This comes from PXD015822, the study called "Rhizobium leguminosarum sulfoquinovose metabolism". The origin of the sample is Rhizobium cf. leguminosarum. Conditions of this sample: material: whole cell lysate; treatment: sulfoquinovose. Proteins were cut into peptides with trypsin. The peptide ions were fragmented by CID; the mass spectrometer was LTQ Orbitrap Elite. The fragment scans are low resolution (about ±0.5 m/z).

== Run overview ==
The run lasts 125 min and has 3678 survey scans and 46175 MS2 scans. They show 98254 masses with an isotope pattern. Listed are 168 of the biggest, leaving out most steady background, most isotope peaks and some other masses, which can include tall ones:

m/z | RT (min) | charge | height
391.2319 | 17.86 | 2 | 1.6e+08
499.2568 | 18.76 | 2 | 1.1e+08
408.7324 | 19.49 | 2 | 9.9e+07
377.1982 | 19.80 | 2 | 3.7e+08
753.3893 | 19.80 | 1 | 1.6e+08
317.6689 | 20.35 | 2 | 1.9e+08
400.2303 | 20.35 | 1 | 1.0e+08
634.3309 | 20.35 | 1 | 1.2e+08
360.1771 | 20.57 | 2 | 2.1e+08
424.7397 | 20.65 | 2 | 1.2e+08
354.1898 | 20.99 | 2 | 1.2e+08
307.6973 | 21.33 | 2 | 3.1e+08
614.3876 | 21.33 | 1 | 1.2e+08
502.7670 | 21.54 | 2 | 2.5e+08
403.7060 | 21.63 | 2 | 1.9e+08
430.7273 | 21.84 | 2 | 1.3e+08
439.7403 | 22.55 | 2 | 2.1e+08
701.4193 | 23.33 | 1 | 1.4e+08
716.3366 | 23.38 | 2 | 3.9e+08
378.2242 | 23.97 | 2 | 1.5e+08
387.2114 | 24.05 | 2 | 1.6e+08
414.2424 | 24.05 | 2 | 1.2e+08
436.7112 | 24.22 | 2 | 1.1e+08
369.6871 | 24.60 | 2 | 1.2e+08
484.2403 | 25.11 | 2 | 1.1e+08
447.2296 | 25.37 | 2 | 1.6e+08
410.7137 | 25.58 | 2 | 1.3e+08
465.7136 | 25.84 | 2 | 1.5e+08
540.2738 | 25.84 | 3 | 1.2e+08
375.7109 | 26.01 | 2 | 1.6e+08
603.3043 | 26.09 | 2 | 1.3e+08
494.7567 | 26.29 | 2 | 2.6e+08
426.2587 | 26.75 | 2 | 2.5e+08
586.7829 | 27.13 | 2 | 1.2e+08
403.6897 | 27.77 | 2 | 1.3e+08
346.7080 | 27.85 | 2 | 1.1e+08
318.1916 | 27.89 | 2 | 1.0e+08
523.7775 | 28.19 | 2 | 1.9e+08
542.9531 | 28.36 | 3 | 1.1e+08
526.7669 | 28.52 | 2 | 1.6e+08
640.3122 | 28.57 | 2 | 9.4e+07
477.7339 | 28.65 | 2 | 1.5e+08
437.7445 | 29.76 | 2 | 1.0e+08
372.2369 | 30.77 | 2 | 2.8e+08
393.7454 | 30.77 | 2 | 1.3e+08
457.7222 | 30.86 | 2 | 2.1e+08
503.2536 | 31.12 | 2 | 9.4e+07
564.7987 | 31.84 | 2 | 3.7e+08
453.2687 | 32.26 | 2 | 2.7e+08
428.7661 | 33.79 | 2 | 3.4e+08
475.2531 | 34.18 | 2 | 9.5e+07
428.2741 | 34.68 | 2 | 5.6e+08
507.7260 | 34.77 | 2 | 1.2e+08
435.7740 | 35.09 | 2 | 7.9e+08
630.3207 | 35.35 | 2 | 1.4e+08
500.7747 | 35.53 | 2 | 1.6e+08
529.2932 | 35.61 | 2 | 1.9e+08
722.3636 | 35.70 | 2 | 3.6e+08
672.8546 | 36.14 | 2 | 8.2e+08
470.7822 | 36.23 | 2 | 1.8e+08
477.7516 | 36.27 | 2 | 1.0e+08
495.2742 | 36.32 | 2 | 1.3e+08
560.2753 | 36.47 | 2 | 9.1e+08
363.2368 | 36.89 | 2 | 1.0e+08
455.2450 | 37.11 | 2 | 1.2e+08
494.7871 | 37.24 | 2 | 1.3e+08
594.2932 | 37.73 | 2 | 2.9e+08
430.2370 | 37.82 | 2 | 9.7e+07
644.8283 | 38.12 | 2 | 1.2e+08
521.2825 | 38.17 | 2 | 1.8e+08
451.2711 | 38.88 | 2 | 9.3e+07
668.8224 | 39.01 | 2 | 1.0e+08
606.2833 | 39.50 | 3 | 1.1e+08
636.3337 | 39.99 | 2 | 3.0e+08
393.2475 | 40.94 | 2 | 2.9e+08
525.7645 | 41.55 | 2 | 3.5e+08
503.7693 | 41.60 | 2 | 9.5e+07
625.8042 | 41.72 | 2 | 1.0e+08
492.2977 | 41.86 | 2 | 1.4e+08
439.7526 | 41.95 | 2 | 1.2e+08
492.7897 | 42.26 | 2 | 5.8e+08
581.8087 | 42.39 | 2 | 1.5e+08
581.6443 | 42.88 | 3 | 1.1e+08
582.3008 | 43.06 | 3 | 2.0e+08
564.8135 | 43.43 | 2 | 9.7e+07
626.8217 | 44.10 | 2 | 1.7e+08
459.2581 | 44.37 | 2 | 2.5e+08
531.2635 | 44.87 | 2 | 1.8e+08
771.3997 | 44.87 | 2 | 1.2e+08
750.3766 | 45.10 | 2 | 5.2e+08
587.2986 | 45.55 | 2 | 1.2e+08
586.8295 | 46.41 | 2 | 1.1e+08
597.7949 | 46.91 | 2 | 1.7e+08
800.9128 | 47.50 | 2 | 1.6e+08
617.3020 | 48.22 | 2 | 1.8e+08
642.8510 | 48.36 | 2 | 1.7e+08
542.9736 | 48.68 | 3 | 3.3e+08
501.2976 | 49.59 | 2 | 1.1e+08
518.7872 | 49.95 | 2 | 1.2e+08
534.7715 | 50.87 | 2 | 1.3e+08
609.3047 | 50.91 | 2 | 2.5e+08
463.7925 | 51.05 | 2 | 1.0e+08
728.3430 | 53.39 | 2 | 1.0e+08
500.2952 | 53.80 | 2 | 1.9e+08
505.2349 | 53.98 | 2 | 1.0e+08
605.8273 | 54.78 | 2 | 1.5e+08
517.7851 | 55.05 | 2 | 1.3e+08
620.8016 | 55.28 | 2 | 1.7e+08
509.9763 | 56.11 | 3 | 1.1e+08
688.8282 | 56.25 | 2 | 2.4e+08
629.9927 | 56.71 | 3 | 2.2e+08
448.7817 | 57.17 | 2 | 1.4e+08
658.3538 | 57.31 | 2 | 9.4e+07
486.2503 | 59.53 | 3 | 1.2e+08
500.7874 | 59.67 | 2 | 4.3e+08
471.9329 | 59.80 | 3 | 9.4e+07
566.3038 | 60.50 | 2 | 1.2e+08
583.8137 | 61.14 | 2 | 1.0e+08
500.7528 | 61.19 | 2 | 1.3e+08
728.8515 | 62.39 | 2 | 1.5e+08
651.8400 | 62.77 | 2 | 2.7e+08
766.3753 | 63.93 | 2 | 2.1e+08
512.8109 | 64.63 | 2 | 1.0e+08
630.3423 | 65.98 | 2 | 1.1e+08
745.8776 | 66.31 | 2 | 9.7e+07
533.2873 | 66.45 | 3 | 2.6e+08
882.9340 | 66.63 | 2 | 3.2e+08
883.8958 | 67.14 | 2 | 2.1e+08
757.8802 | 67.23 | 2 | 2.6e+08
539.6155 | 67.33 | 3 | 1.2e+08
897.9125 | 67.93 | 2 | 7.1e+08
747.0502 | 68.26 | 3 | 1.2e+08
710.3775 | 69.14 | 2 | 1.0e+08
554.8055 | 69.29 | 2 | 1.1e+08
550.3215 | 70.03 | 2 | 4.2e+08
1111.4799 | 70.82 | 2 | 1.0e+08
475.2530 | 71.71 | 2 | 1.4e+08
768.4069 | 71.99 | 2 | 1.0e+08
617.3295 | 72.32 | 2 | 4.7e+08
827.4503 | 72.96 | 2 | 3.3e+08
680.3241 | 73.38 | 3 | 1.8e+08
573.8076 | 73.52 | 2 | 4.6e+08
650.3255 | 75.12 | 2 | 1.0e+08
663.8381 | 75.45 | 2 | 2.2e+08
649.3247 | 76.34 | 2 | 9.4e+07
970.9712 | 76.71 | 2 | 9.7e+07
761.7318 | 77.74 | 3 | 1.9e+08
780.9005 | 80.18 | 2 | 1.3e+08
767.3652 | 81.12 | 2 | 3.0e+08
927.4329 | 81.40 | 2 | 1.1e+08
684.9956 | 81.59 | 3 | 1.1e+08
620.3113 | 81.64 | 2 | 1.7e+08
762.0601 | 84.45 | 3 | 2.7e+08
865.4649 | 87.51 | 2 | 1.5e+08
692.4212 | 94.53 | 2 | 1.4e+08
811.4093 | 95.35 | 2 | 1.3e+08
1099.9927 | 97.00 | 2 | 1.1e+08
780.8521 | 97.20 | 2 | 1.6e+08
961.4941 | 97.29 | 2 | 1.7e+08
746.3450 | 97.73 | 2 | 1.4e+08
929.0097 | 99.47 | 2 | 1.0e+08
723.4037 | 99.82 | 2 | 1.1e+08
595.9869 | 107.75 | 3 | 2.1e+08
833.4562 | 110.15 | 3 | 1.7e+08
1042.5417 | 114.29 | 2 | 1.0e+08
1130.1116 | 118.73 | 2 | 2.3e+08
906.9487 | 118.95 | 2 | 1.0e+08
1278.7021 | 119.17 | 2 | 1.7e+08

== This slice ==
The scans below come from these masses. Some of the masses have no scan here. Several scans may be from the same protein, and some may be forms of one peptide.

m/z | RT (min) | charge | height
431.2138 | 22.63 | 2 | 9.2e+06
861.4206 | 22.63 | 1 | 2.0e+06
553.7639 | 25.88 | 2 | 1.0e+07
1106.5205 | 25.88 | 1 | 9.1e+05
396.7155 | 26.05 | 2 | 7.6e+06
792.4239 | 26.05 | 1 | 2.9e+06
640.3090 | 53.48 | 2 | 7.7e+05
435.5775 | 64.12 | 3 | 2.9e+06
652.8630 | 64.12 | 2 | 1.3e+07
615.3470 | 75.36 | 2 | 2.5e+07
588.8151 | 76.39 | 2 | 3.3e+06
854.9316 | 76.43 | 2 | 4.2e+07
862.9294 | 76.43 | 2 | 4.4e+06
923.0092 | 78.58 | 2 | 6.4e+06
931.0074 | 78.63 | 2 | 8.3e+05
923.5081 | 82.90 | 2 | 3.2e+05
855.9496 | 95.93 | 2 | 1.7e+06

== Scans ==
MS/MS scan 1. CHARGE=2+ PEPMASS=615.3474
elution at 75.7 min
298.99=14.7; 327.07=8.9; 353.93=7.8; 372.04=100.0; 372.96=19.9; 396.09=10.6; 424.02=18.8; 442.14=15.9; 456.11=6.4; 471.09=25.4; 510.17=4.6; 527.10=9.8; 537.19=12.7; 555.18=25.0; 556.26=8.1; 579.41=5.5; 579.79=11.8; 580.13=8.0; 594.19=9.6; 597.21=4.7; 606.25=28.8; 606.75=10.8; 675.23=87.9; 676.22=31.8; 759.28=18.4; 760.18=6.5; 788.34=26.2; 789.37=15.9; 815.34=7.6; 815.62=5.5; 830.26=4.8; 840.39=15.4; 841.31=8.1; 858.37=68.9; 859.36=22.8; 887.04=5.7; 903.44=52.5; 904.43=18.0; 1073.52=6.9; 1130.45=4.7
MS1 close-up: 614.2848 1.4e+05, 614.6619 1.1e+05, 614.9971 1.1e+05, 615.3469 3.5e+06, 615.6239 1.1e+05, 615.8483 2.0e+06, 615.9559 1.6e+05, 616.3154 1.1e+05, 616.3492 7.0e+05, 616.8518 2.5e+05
Rank 1: VGGLDLGFVPGAK (secure)
Peak labels: 372.04: y4 | 471.09: y5 | 675.23: y7 | 788.34: y8 | 903.44: y9 | 1073.52: y11 | 1130.45: y12 | 327.07: b4 | 442.14: b5 | 555.18: b6 | 759.28: b8 | 858.37: b9 | 424.02: b5-H2O | 594.19: b7-H2O | 840.39: b9-H2O | 298.99: a4 | 830.26: a9 | 537.19: b6-H2O or y11++ | 606.25: prec-H2O++ | 372.96: y4 13C | 556.26: b6 13C | 676.22: y7 13C | 760.18: b8 13C | 789.37: y8 13C | 841.31: b9-H2O 13C | 859.36: b9 13C | 904.43: y9 13C

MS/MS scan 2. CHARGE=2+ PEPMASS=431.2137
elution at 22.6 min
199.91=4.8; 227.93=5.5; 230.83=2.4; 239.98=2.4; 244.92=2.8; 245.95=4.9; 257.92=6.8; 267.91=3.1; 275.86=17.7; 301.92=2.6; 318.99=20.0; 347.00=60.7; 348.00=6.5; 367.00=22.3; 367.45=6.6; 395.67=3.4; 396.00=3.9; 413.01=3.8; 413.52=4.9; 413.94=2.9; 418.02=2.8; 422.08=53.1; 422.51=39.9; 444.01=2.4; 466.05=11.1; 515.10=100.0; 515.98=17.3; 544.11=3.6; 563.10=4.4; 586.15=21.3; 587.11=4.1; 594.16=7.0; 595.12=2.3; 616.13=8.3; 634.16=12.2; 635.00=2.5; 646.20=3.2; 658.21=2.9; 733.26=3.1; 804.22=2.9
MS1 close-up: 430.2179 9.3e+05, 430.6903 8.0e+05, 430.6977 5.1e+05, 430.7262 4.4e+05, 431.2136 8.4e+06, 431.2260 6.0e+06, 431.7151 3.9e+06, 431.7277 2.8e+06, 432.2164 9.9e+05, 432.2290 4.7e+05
Rank 1: AGFAPGDAR (secure)
Peak labels: 245.95: y2 | 418.02: y4 | 515.10: y5 | 586.15: y6 | 733.26: y7 | 367.00: y7++ | 395.67: y8++ | 275.86: b3 | 347.00: b4 | 444.01: b5 | 616.13: b7 | 227.93: y2-H2O | 318.99: a4 | 422.08: prec-H2O++ | 515.98: y5 13C | 587.11: y6 13C

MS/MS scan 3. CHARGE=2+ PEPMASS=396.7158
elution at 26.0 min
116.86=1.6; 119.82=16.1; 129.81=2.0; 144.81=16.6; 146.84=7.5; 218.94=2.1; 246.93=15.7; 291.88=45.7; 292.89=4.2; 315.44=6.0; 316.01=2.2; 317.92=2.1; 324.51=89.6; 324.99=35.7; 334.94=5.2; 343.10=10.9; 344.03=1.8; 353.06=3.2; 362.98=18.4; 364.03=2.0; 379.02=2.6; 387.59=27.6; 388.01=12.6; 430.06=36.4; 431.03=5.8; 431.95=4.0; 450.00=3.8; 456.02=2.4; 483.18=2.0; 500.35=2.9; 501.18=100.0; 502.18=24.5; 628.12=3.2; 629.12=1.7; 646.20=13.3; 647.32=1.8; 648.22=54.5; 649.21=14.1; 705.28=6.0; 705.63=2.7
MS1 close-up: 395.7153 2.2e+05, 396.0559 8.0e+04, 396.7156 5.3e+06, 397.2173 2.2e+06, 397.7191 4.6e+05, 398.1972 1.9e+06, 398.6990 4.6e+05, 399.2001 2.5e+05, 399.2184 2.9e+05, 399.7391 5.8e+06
Rank 1: SGFASPVK (secure)
Peak labels: 146.84: y1 | 343.10: y3 | 430.06: y4 | 501.18: y5 | 648.22: y6 | 324.51: y6++ | 705.28: y7 | 353.06: y7++ | 144.81: b2 | 291.88: b3 | 362.98: b4 | 450.00: b5 | 646.20: b7 | 483.18: y5-H2O | 628.12: b7-H2O | 116.86: a2 | 387.59: prec-H2O++ | 119.82: immonium F | 364.03: b4 13C | 431.03: y4 13C | 502.18: y5 13C | 647.32: b7 13C | 649.21: y6 13C

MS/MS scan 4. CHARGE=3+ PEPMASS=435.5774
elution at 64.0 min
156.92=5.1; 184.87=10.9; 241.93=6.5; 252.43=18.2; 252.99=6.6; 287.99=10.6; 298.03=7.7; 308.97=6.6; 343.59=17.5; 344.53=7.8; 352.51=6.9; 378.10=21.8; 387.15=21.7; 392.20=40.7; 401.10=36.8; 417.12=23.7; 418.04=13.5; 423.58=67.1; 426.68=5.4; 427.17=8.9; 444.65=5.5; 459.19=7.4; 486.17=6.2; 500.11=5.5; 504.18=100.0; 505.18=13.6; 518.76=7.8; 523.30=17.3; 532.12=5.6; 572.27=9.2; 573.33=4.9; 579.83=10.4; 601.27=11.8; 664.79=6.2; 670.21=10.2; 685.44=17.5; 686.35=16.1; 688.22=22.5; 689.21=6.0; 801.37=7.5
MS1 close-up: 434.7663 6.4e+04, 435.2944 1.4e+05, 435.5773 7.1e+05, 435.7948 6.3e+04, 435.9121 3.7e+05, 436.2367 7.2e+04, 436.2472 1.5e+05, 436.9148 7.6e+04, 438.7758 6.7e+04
Rank 1: KLPFDSLSELR (secure)
Peak labels: 287.99: y2 | 417.12: y3 | 504.18: y4 | 252.43: y4++ | 308.97: y5++ | 352.51: y6++ | 532.12: y9++ | 601.27: b5 | 688.22: b6 | 801.37: b7 | 401.10: b7++ | 444.65: b8++ | 156.92: y1-H2O | 343.59: y6-H2O++ | 523.30: y9-H2O++ | 579.83: y10-H2O++ | 670.21: b6-H2O | 392.20: b7-H2O++ | 500.11: b9-H2O++ | 505.18: y4 13C | 689.21: b6 13C

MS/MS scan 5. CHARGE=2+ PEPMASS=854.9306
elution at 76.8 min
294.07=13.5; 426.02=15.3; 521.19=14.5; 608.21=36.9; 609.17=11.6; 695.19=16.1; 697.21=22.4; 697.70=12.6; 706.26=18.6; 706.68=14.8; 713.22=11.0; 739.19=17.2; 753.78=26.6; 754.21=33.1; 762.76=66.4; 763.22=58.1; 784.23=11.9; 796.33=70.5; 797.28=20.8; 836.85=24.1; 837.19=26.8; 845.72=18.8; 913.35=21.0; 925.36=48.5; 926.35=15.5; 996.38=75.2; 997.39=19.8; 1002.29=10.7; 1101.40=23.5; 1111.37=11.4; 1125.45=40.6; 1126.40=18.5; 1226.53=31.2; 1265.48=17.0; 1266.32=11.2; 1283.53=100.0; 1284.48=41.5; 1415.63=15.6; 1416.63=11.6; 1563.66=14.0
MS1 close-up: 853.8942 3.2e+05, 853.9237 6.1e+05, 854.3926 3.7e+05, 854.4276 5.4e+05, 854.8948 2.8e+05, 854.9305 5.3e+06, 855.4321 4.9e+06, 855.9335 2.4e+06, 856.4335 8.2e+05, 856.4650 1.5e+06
Rank 1: IALQGTEAEGMSNLFK (secure)
Peak labels: 294.07: y2 | 521.19: y4 | 608.21: y5 | 739.19: y6 | 796.33: y7 | 925.36: y8 | 996.38: y9 | 1125.45: y10 | 1226.53: y11 | 1283.53: y12 | 706.26: y13++ | 762.76: y14++ | 713.22: b7 | 784.23: b8 | 913.35: b9 | 1101.40: b11 | 1415.63: b14 | 1265.48: y12-H2O | 697.21: y13-H2O++ | 753.78: y14-H2O++ | 695.19: b7-H2O | 845.72: prec-H2O++ | 609.17: y5 13C | 797.28: y7 13C | 926.35: y8 13C | 997.39: y9 13C | 1126.40: y10 13C | 1266.32: y12-H2O 13C | 1284.48: y12 13C | 1416.63: b14 13C

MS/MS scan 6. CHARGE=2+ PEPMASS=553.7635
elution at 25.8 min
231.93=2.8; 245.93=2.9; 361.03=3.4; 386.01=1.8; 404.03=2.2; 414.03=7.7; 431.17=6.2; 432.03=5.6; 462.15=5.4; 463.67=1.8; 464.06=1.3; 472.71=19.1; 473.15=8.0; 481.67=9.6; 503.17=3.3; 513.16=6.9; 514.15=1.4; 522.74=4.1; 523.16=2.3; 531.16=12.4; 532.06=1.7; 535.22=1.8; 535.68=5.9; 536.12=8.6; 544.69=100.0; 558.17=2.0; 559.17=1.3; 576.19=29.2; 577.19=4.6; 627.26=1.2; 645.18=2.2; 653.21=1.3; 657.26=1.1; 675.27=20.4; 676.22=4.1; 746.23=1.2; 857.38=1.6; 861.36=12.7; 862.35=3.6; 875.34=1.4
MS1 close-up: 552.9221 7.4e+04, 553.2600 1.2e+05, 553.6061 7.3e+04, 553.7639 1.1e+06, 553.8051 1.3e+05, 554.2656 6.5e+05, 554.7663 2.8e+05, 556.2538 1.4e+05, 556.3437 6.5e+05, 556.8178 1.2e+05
Rank 1: SGTWVNTEGR (secure)
Peak labels: 231.93: y2 | 361.03: y3 | 462.15: y4 | 576.19: y5 | 675.27: y6 | 861.36: y7 | 431.17: y7++ | 481.67: y8++ | 245.93: b3 | 531.16: b5 | 645.18: b6 | 746.23: b7 | 558.17: y5-H2O | 657.26: y6-H2O | 472.71: y8-H2O++ | 414.03: b4-H2O | 513.16: b5-H2O | 404.03: a4 | 503.17: a5 | 544.69: prec-H2O++ | 514.15: b5-H2O 13C | 532.06: b5 13C | 577.19: y5 13C | 676.22: y6 13C | 862.35: y7 13C

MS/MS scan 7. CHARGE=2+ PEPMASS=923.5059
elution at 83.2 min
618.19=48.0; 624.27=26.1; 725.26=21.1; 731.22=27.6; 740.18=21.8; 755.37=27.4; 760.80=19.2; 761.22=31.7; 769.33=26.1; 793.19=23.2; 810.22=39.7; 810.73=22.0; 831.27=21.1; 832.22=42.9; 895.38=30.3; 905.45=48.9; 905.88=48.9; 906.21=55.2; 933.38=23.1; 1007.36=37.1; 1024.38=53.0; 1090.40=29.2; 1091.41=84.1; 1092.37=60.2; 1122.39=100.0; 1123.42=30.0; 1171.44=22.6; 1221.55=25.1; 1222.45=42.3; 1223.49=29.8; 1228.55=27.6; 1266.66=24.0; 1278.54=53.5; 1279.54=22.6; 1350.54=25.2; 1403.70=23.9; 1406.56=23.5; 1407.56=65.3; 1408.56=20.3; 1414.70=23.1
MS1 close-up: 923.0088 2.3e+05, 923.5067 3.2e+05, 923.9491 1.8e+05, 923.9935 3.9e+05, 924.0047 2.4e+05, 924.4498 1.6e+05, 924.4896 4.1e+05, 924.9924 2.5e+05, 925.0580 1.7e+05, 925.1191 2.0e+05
Rank 1: IIVLGGAMGTTTLN(deam)ADAVK (probable)
Peak labels: 618.19: y6 | 731.22: y7 | 832.22: y8 | 933.38: y9 | 1091.41: y11 | 1222.45: y12 | 1350.54: y14 | 1407.56: y15 | 761.22: y16++ | 810.22: y17++ | 624.27: b7 | 755.37: b8 | 1228.55: b13 | 1414.70: b15 | 895.38: b10-H2O | 1092.37: y11 13C | 1223.49: y12 13C | 1408.56: y15 13C

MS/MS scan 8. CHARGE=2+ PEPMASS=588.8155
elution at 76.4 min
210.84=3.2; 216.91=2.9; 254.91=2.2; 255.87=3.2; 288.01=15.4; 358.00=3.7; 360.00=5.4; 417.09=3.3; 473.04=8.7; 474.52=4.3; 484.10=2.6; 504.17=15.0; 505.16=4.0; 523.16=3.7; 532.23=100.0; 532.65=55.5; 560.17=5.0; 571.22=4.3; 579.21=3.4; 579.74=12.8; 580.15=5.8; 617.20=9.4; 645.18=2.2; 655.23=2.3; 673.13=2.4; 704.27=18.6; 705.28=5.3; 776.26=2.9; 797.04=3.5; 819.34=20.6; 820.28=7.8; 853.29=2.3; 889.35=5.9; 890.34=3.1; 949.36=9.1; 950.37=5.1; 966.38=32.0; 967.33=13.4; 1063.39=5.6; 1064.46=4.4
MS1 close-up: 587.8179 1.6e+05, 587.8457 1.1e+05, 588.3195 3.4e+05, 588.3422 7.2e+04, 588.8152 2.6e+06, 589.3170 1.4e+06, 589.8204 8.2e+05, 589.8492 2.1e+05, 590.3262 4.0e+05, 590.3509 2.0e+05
Relative to scan 4, the neutral mass is about 128.09 Da lighter. Recurring here: that scan's y2, y3, y4 and y9++. Shifted by that mass: that scan's b5 to 473.04 (b4 here), b6 to 560.17 (b5 here), b7 to 673.13 (b6 here).
Rank 1: LPFDSLSELR (secure)
Peak labels: 288.01: y2 | 417.09: y3 | 504.17: y4 | 617.20: y5 | 704.27: y6 | 819.34: y7 | 966.38: y8 | 1063.39: y9 | 532.23: y9++ | 358.00: b3 | 473.04: b4 | 560.17: b5 | 673.13: b6 | 889.35: b8 | 949.36: y8-NH3 | 655.23: b6-H2O | 579.74: prec-H2O++ | 505.16: y4 13C | 705.28: y6 13C | 820.28: y7 13C | 890.34: b8 13C | 950.37: y8-NH3 13C | 967.33: y8 13C | 1064.46: y9 13C

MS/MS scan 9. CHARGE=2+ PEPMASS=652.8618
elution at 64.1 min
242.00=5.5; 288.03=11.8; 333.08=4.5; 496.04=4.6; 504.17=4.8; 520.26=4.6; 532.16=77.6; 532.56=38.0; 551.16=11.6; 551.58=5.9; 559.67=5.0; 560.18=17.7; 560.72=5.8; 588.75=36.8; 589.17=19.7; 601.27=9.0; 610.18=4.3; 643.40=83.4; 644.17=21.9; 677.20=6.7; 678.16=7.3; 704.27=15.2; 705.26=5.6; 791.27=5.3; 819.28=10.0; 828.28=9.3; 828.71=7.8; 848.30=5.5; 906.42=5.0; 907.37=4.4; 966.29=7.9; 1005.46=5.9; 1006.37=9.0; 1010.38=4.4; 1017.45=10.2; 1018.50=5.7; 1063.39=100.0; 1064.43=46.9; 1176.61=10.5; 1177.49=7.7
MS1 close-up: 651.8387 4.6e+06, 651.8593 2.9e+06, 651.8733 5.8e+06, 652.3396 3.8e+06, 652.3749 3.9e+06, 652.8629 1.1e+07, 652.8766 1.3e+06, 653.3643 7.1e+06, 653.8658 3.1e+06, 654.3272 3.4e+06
Same neutral mass as scan 4, at another charge and at about the same time. Recurring here: that scan's b5, y2, y4 and y9++.
Rank 1: KLPFDSLSELR (secure)
Peak labels: 288.03: y2 | 504.17: y4 | 704.27: y6 | 819.28: y7 | 966.29: y8 | 1063.39: y9 | 532.16: y9++ | 1176.61: y10 | 588.75: y10++ | 242.00: b2 | 601.27: b5 | 1017.45: b9 | 643.40: prec-H2O++ | 705.26: y6 13C | 1018.50: b9 13C | 1064.43: y9 13C | 1177.49: y10 13C

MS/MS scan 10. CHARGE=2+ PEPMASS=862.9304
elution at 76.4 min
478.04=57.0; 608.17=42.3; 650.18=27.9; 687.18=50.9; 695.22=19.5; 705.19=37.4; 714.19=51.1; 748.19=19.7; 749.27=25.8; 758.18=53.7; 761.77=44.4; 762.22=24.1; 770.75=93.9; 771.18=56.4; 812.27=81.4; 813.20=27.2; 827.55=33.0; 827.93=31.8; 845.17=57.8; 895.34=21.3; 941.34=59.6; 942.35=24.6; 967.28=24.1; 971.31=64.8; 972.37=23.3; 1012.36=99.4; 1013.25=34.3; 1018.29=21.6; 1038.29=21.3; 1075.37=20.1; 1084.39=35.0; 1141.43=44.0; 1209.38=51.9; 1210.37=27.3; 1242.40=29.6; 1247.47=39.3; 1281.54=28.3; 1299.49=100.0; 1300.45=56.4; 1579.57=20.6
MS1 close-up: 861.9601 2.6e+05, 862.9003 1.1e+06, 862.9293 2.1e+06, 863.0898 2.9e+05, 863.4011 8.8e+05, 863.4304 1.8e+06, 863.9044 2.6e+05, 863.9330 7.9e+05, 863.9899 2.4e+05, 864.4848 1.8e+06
Against scan 5, the neutral mass is about 16.00 Da heavier. Shared peaks include scan 5's y5. Shifted by that mass: scan 5's y7 to 812.27, y8 to 941.34, y9 to 1012.36, y10 to 1141.43, y11 to 1242.40.
Rank 1: IALQGTEAEGM(ox)SNLFK (secure)
Peak labels: 608.17: y5 | 812.27: y7 | 941.34: y8 | 1012.36: y9 | 1141.43: y10 | 1242.40: y11 | 1299.49: y12 | 650.18: y12++ | 714.19: y13++ | 770.75: y14++ | 1281.54: y12-H2O | 695.22: b7-H2O | 895.34: b9-H2O | 762.22: y14-H2O++ or y14-NH3++ | 813.20: y7 13C | 942.35: y8 13C | 1013.25: y9 13C | 1300.45: y12 13C

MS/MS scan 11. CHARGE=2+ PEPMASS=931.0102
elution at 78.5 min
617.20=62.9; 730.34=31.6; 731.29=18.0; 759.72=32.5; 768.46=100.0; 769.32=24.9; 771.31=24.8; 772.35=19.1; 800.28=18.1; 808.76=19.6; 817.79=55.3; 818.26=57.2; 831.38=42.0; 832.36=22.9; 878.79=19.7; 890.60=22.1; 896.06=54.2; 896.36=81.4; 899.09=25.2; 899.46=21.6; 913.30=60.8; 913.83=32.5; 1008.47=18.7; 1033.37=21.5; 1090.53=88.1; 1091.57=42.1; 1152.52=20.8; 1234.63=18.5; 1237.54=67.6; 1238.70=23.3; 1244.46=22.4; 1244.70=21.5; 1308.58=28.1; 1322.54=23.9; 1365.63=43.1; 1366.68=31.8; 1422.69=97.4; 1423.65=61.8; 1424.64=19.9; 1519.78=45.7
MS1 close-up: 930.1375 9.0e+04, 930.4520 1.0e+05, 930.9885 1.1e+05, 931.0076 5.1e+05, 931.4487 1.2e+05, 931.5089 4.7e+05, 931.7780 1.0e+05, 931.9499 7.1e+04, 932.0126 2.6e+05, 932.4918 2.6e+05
Compared with scan 7, the neutral mass is about 15.01 Da heavier. Moved by the same mass, divided by the ion's charge: scan 7's y12 to 1237.54, y14 to 1365.63, y15 to 1422.69, y16++ to 768.46, y17++ to 817.79.
Rank 1: IIVLGGAM(ox)GTTTLNADAVK (secure)
Peak labels: 617.20: y6 | 730.34: y7 | 831.38: y8 | 1033.37: y10 | 1090.53: y11 | 1237.54: y12 | 1308.58: y13 | 1365.63: y14 | 1422.69: y15 | 768.46: y16++ | 817.79: y17++ | 771.31: b8 | 1244.70: b13 | 731.29: y7 13C | 832.36: y8 13C | 1091.57: y11 13C | 1238.70: y12 13C | 1366.68: y14 13C | 1423.65: y15 13C

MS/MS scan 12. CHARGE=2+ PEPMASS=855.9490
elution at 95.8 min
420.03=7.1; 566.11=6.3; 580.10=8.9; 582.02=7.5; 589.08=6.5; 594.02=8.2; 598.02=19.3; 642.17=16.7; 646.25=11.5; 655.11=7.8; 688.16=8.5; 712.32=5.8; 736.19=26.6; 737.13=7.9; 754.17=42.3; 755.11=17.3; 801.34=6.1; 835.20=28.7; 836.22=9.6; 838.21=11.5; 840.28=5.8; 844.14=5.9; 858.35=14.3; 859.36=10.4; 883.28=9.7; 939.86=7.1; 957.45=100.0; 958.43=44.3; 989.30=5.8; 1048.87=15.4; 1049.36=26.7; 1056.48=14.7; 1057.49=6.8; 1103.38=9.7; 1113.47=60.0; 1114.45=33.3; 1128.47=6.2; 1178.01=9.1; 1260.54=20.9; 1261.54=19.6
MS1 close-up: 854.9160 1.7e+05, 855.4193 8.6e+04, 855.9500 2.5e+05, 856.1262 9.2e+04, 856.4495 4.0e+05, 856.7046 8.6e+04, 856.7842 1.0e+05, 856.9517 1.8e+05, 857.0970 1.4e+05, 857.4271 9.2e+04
Rank 1: no reliable match

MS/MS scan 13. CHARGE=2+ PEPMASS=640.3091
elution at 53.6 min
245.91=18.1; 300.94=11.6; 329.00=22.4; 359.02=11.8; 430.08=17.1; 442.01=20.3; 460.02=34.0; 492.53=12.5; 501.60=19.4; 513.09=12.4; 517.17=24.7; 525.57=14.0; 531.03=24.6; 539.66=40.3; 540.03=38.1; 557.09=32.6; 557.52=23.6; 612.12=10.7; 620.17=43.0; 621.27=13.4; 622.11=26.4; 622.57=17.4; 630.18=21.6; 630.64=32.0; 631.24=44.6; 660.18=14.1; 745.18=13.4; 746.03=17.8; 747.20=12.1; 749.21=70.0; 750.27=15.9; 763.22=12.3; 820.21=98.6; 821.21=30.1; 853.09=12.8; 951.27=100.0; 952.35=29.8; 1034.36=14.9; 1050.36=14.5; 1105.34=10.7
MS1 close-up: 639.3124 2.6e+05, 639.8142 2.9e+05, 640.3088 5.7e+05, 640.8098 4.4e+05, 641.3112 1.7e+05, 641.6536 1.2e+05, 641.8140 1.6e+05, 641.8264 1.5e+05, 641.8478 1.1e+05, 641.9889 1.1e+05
Rank 1: ASAVMAECSALAR (secure)
Peak labels: 245.91: y2 | 359.02: y3 | 430.08: y4 | 517.17: y5 | 620.17: y6 | 749.21: y7 | 820.21: y8 | 951.27: y9 | 1050.36: y10 | 525.57: y10++ | 329.00: b4 | 460.02: b5 | 531.03: b6 | 660.18: b7 | 763.22: b8 | 1034.36: b11 | 1105.34: b12 | 442.01: b5-H2O | 513.09: b6-H2O | 745.18: b8-H2O | 300.94: a4 | 631.24: prec-H2O++ | 621.27: y6 13C | 750.27: y7 13C | 821.21: y8 13C | 952.35: y9 13C

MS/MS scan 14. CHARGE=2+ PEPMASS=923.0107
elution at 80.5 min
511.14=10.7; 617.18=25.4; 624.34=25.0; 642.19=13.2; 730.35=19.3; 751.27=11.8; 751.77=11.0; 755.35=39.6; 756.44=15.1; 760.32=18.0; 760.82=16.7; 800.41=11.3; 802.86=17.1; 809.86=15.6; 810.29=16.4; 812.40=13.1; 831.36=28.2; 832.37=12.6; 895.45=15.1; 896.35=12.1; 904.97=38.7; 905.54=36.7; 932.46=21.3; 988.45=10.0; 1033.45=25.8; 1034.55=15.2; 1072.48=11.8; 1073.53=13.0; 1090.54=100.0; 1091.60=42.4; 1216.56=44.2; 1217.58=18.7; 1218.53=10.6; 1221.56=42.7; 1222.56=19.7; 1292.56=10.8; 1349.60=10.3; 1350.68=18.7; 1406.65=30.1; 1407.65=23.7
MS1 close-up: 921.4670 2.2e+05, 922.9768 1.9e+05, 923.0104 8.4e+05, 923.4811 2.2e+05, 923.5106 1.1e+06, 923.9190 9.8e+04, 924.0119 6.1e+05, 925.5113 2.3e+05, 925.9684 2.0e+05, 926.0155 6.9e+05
Relative to scan 7, the neutral mass is about 0.99 Da lighter. Recurring here: scan 7's b7, b8 and y17++.
Rank 1: IIVLGGAMGTTTLNADAVK (secure)
Peak labels: 617.18: y6 | 730.35: y7 | 831.36: y8 | 932.46: y9 | 1033.45: y10 | 1090.54: y11 | 1221.56: y12 | 1292.56: y13 | 1349.60: y14 | 1406.65: y15 | 760.32: y16++ | 809.86: y17++ | 624.34: b7 | 755.35: b8 | 812.40: b9 | 1072.48: y11-H2O | 1073.53: y11-NH3 | 895.45: b10-H2O | 756.44: b8 13C | 832.37: y8 13C | 1034.55: y10 13C | 1091.60: y11 13C | 1222.56: y12 13C | 1407.65: y15 13C

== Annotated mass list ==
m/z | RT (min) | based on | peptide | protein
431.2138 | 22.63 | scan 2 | AGFAPGDAR | NADH-quinone oxidoreductase (A0A179BXJ0)
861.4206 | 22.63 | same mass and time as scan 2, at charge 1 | AGFAPGDAR | NADH-quinone oxidoreductase (A0A179BXJ0)
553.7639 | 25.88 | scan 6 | SGTWVNTEGR | NADH-quinone oxidoreductase (A0A179BXJ0)
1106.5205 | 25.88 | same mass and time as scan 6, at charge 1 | SGTWVNTEGR | NADH-quinone oxidoreductase (A0A179BXJ0)
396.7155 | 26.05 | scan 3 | SGFASPVK | NADH-quinone oxidoreductase (A0A179BXJ0)
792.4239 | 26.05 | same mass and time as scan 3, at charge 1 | SGFASPVK | NADH-quinone oxidoreductase (A0A179BXJ0)
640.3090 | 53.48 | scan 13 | ASAVMAECSALAR | NADH-quinone oxidoreductase (A0A179BXJ0)
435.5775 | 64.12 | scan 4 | KLPFDSLSELR | NADH-quinone oxidoreductase (A0A179BXJ0)
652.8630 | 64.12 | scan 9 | KLPFDSLSELR | NADH-quinone oxidoreductase (A0A179BXJ0)
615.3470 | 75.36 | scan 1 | VGGLDLGFVPGAK | NADH-quinone oxidoreductase (A0A179BXJ0)
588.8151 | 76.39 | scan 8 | LPFDSLSELR | NADH-quinone oxidoreductase (A0A179BXJ0)
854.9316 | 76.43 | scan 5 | IALQGTEAEGMSNLFK | a variant or close relative of rplJ
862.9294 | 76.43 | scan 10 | IALQGTEAEGM(ox)SNLFK | a variant or close relative of rplJ
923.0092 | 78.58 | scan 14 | IIVLGGAMGTTTLNADAVK | a variant or close relative of rplJ
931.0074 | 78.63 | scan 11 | IIVLGGAM(ox)GTTTLNADAVK | a variant or close relative of rplJ
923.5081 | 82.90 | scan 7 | IIVLGGAMGTTTLN(deam)ADAVK | a variant or close relative of rplJ
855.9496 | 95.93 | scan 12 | unknown | -

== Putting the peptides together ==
- Scans 1, 2, 3, 4, 6, 8, 9 and 13: 7 peptides of NADH-quinone oxidoreductase (A4U53_14685, A0A179BXJ0, Rhizobium leguminosarum). These scans cover residues 497-509, 568-577, 584-592, 608-618, 655-662 and 673-685 of its 693 residues.
- Scans 5, 7, 10, 11 and 14: 2 peptides of Large ribosomal subunit protein uL10 (rplJ, B5ZYS5, Rhizobium leguminosarum) or of its close relatives.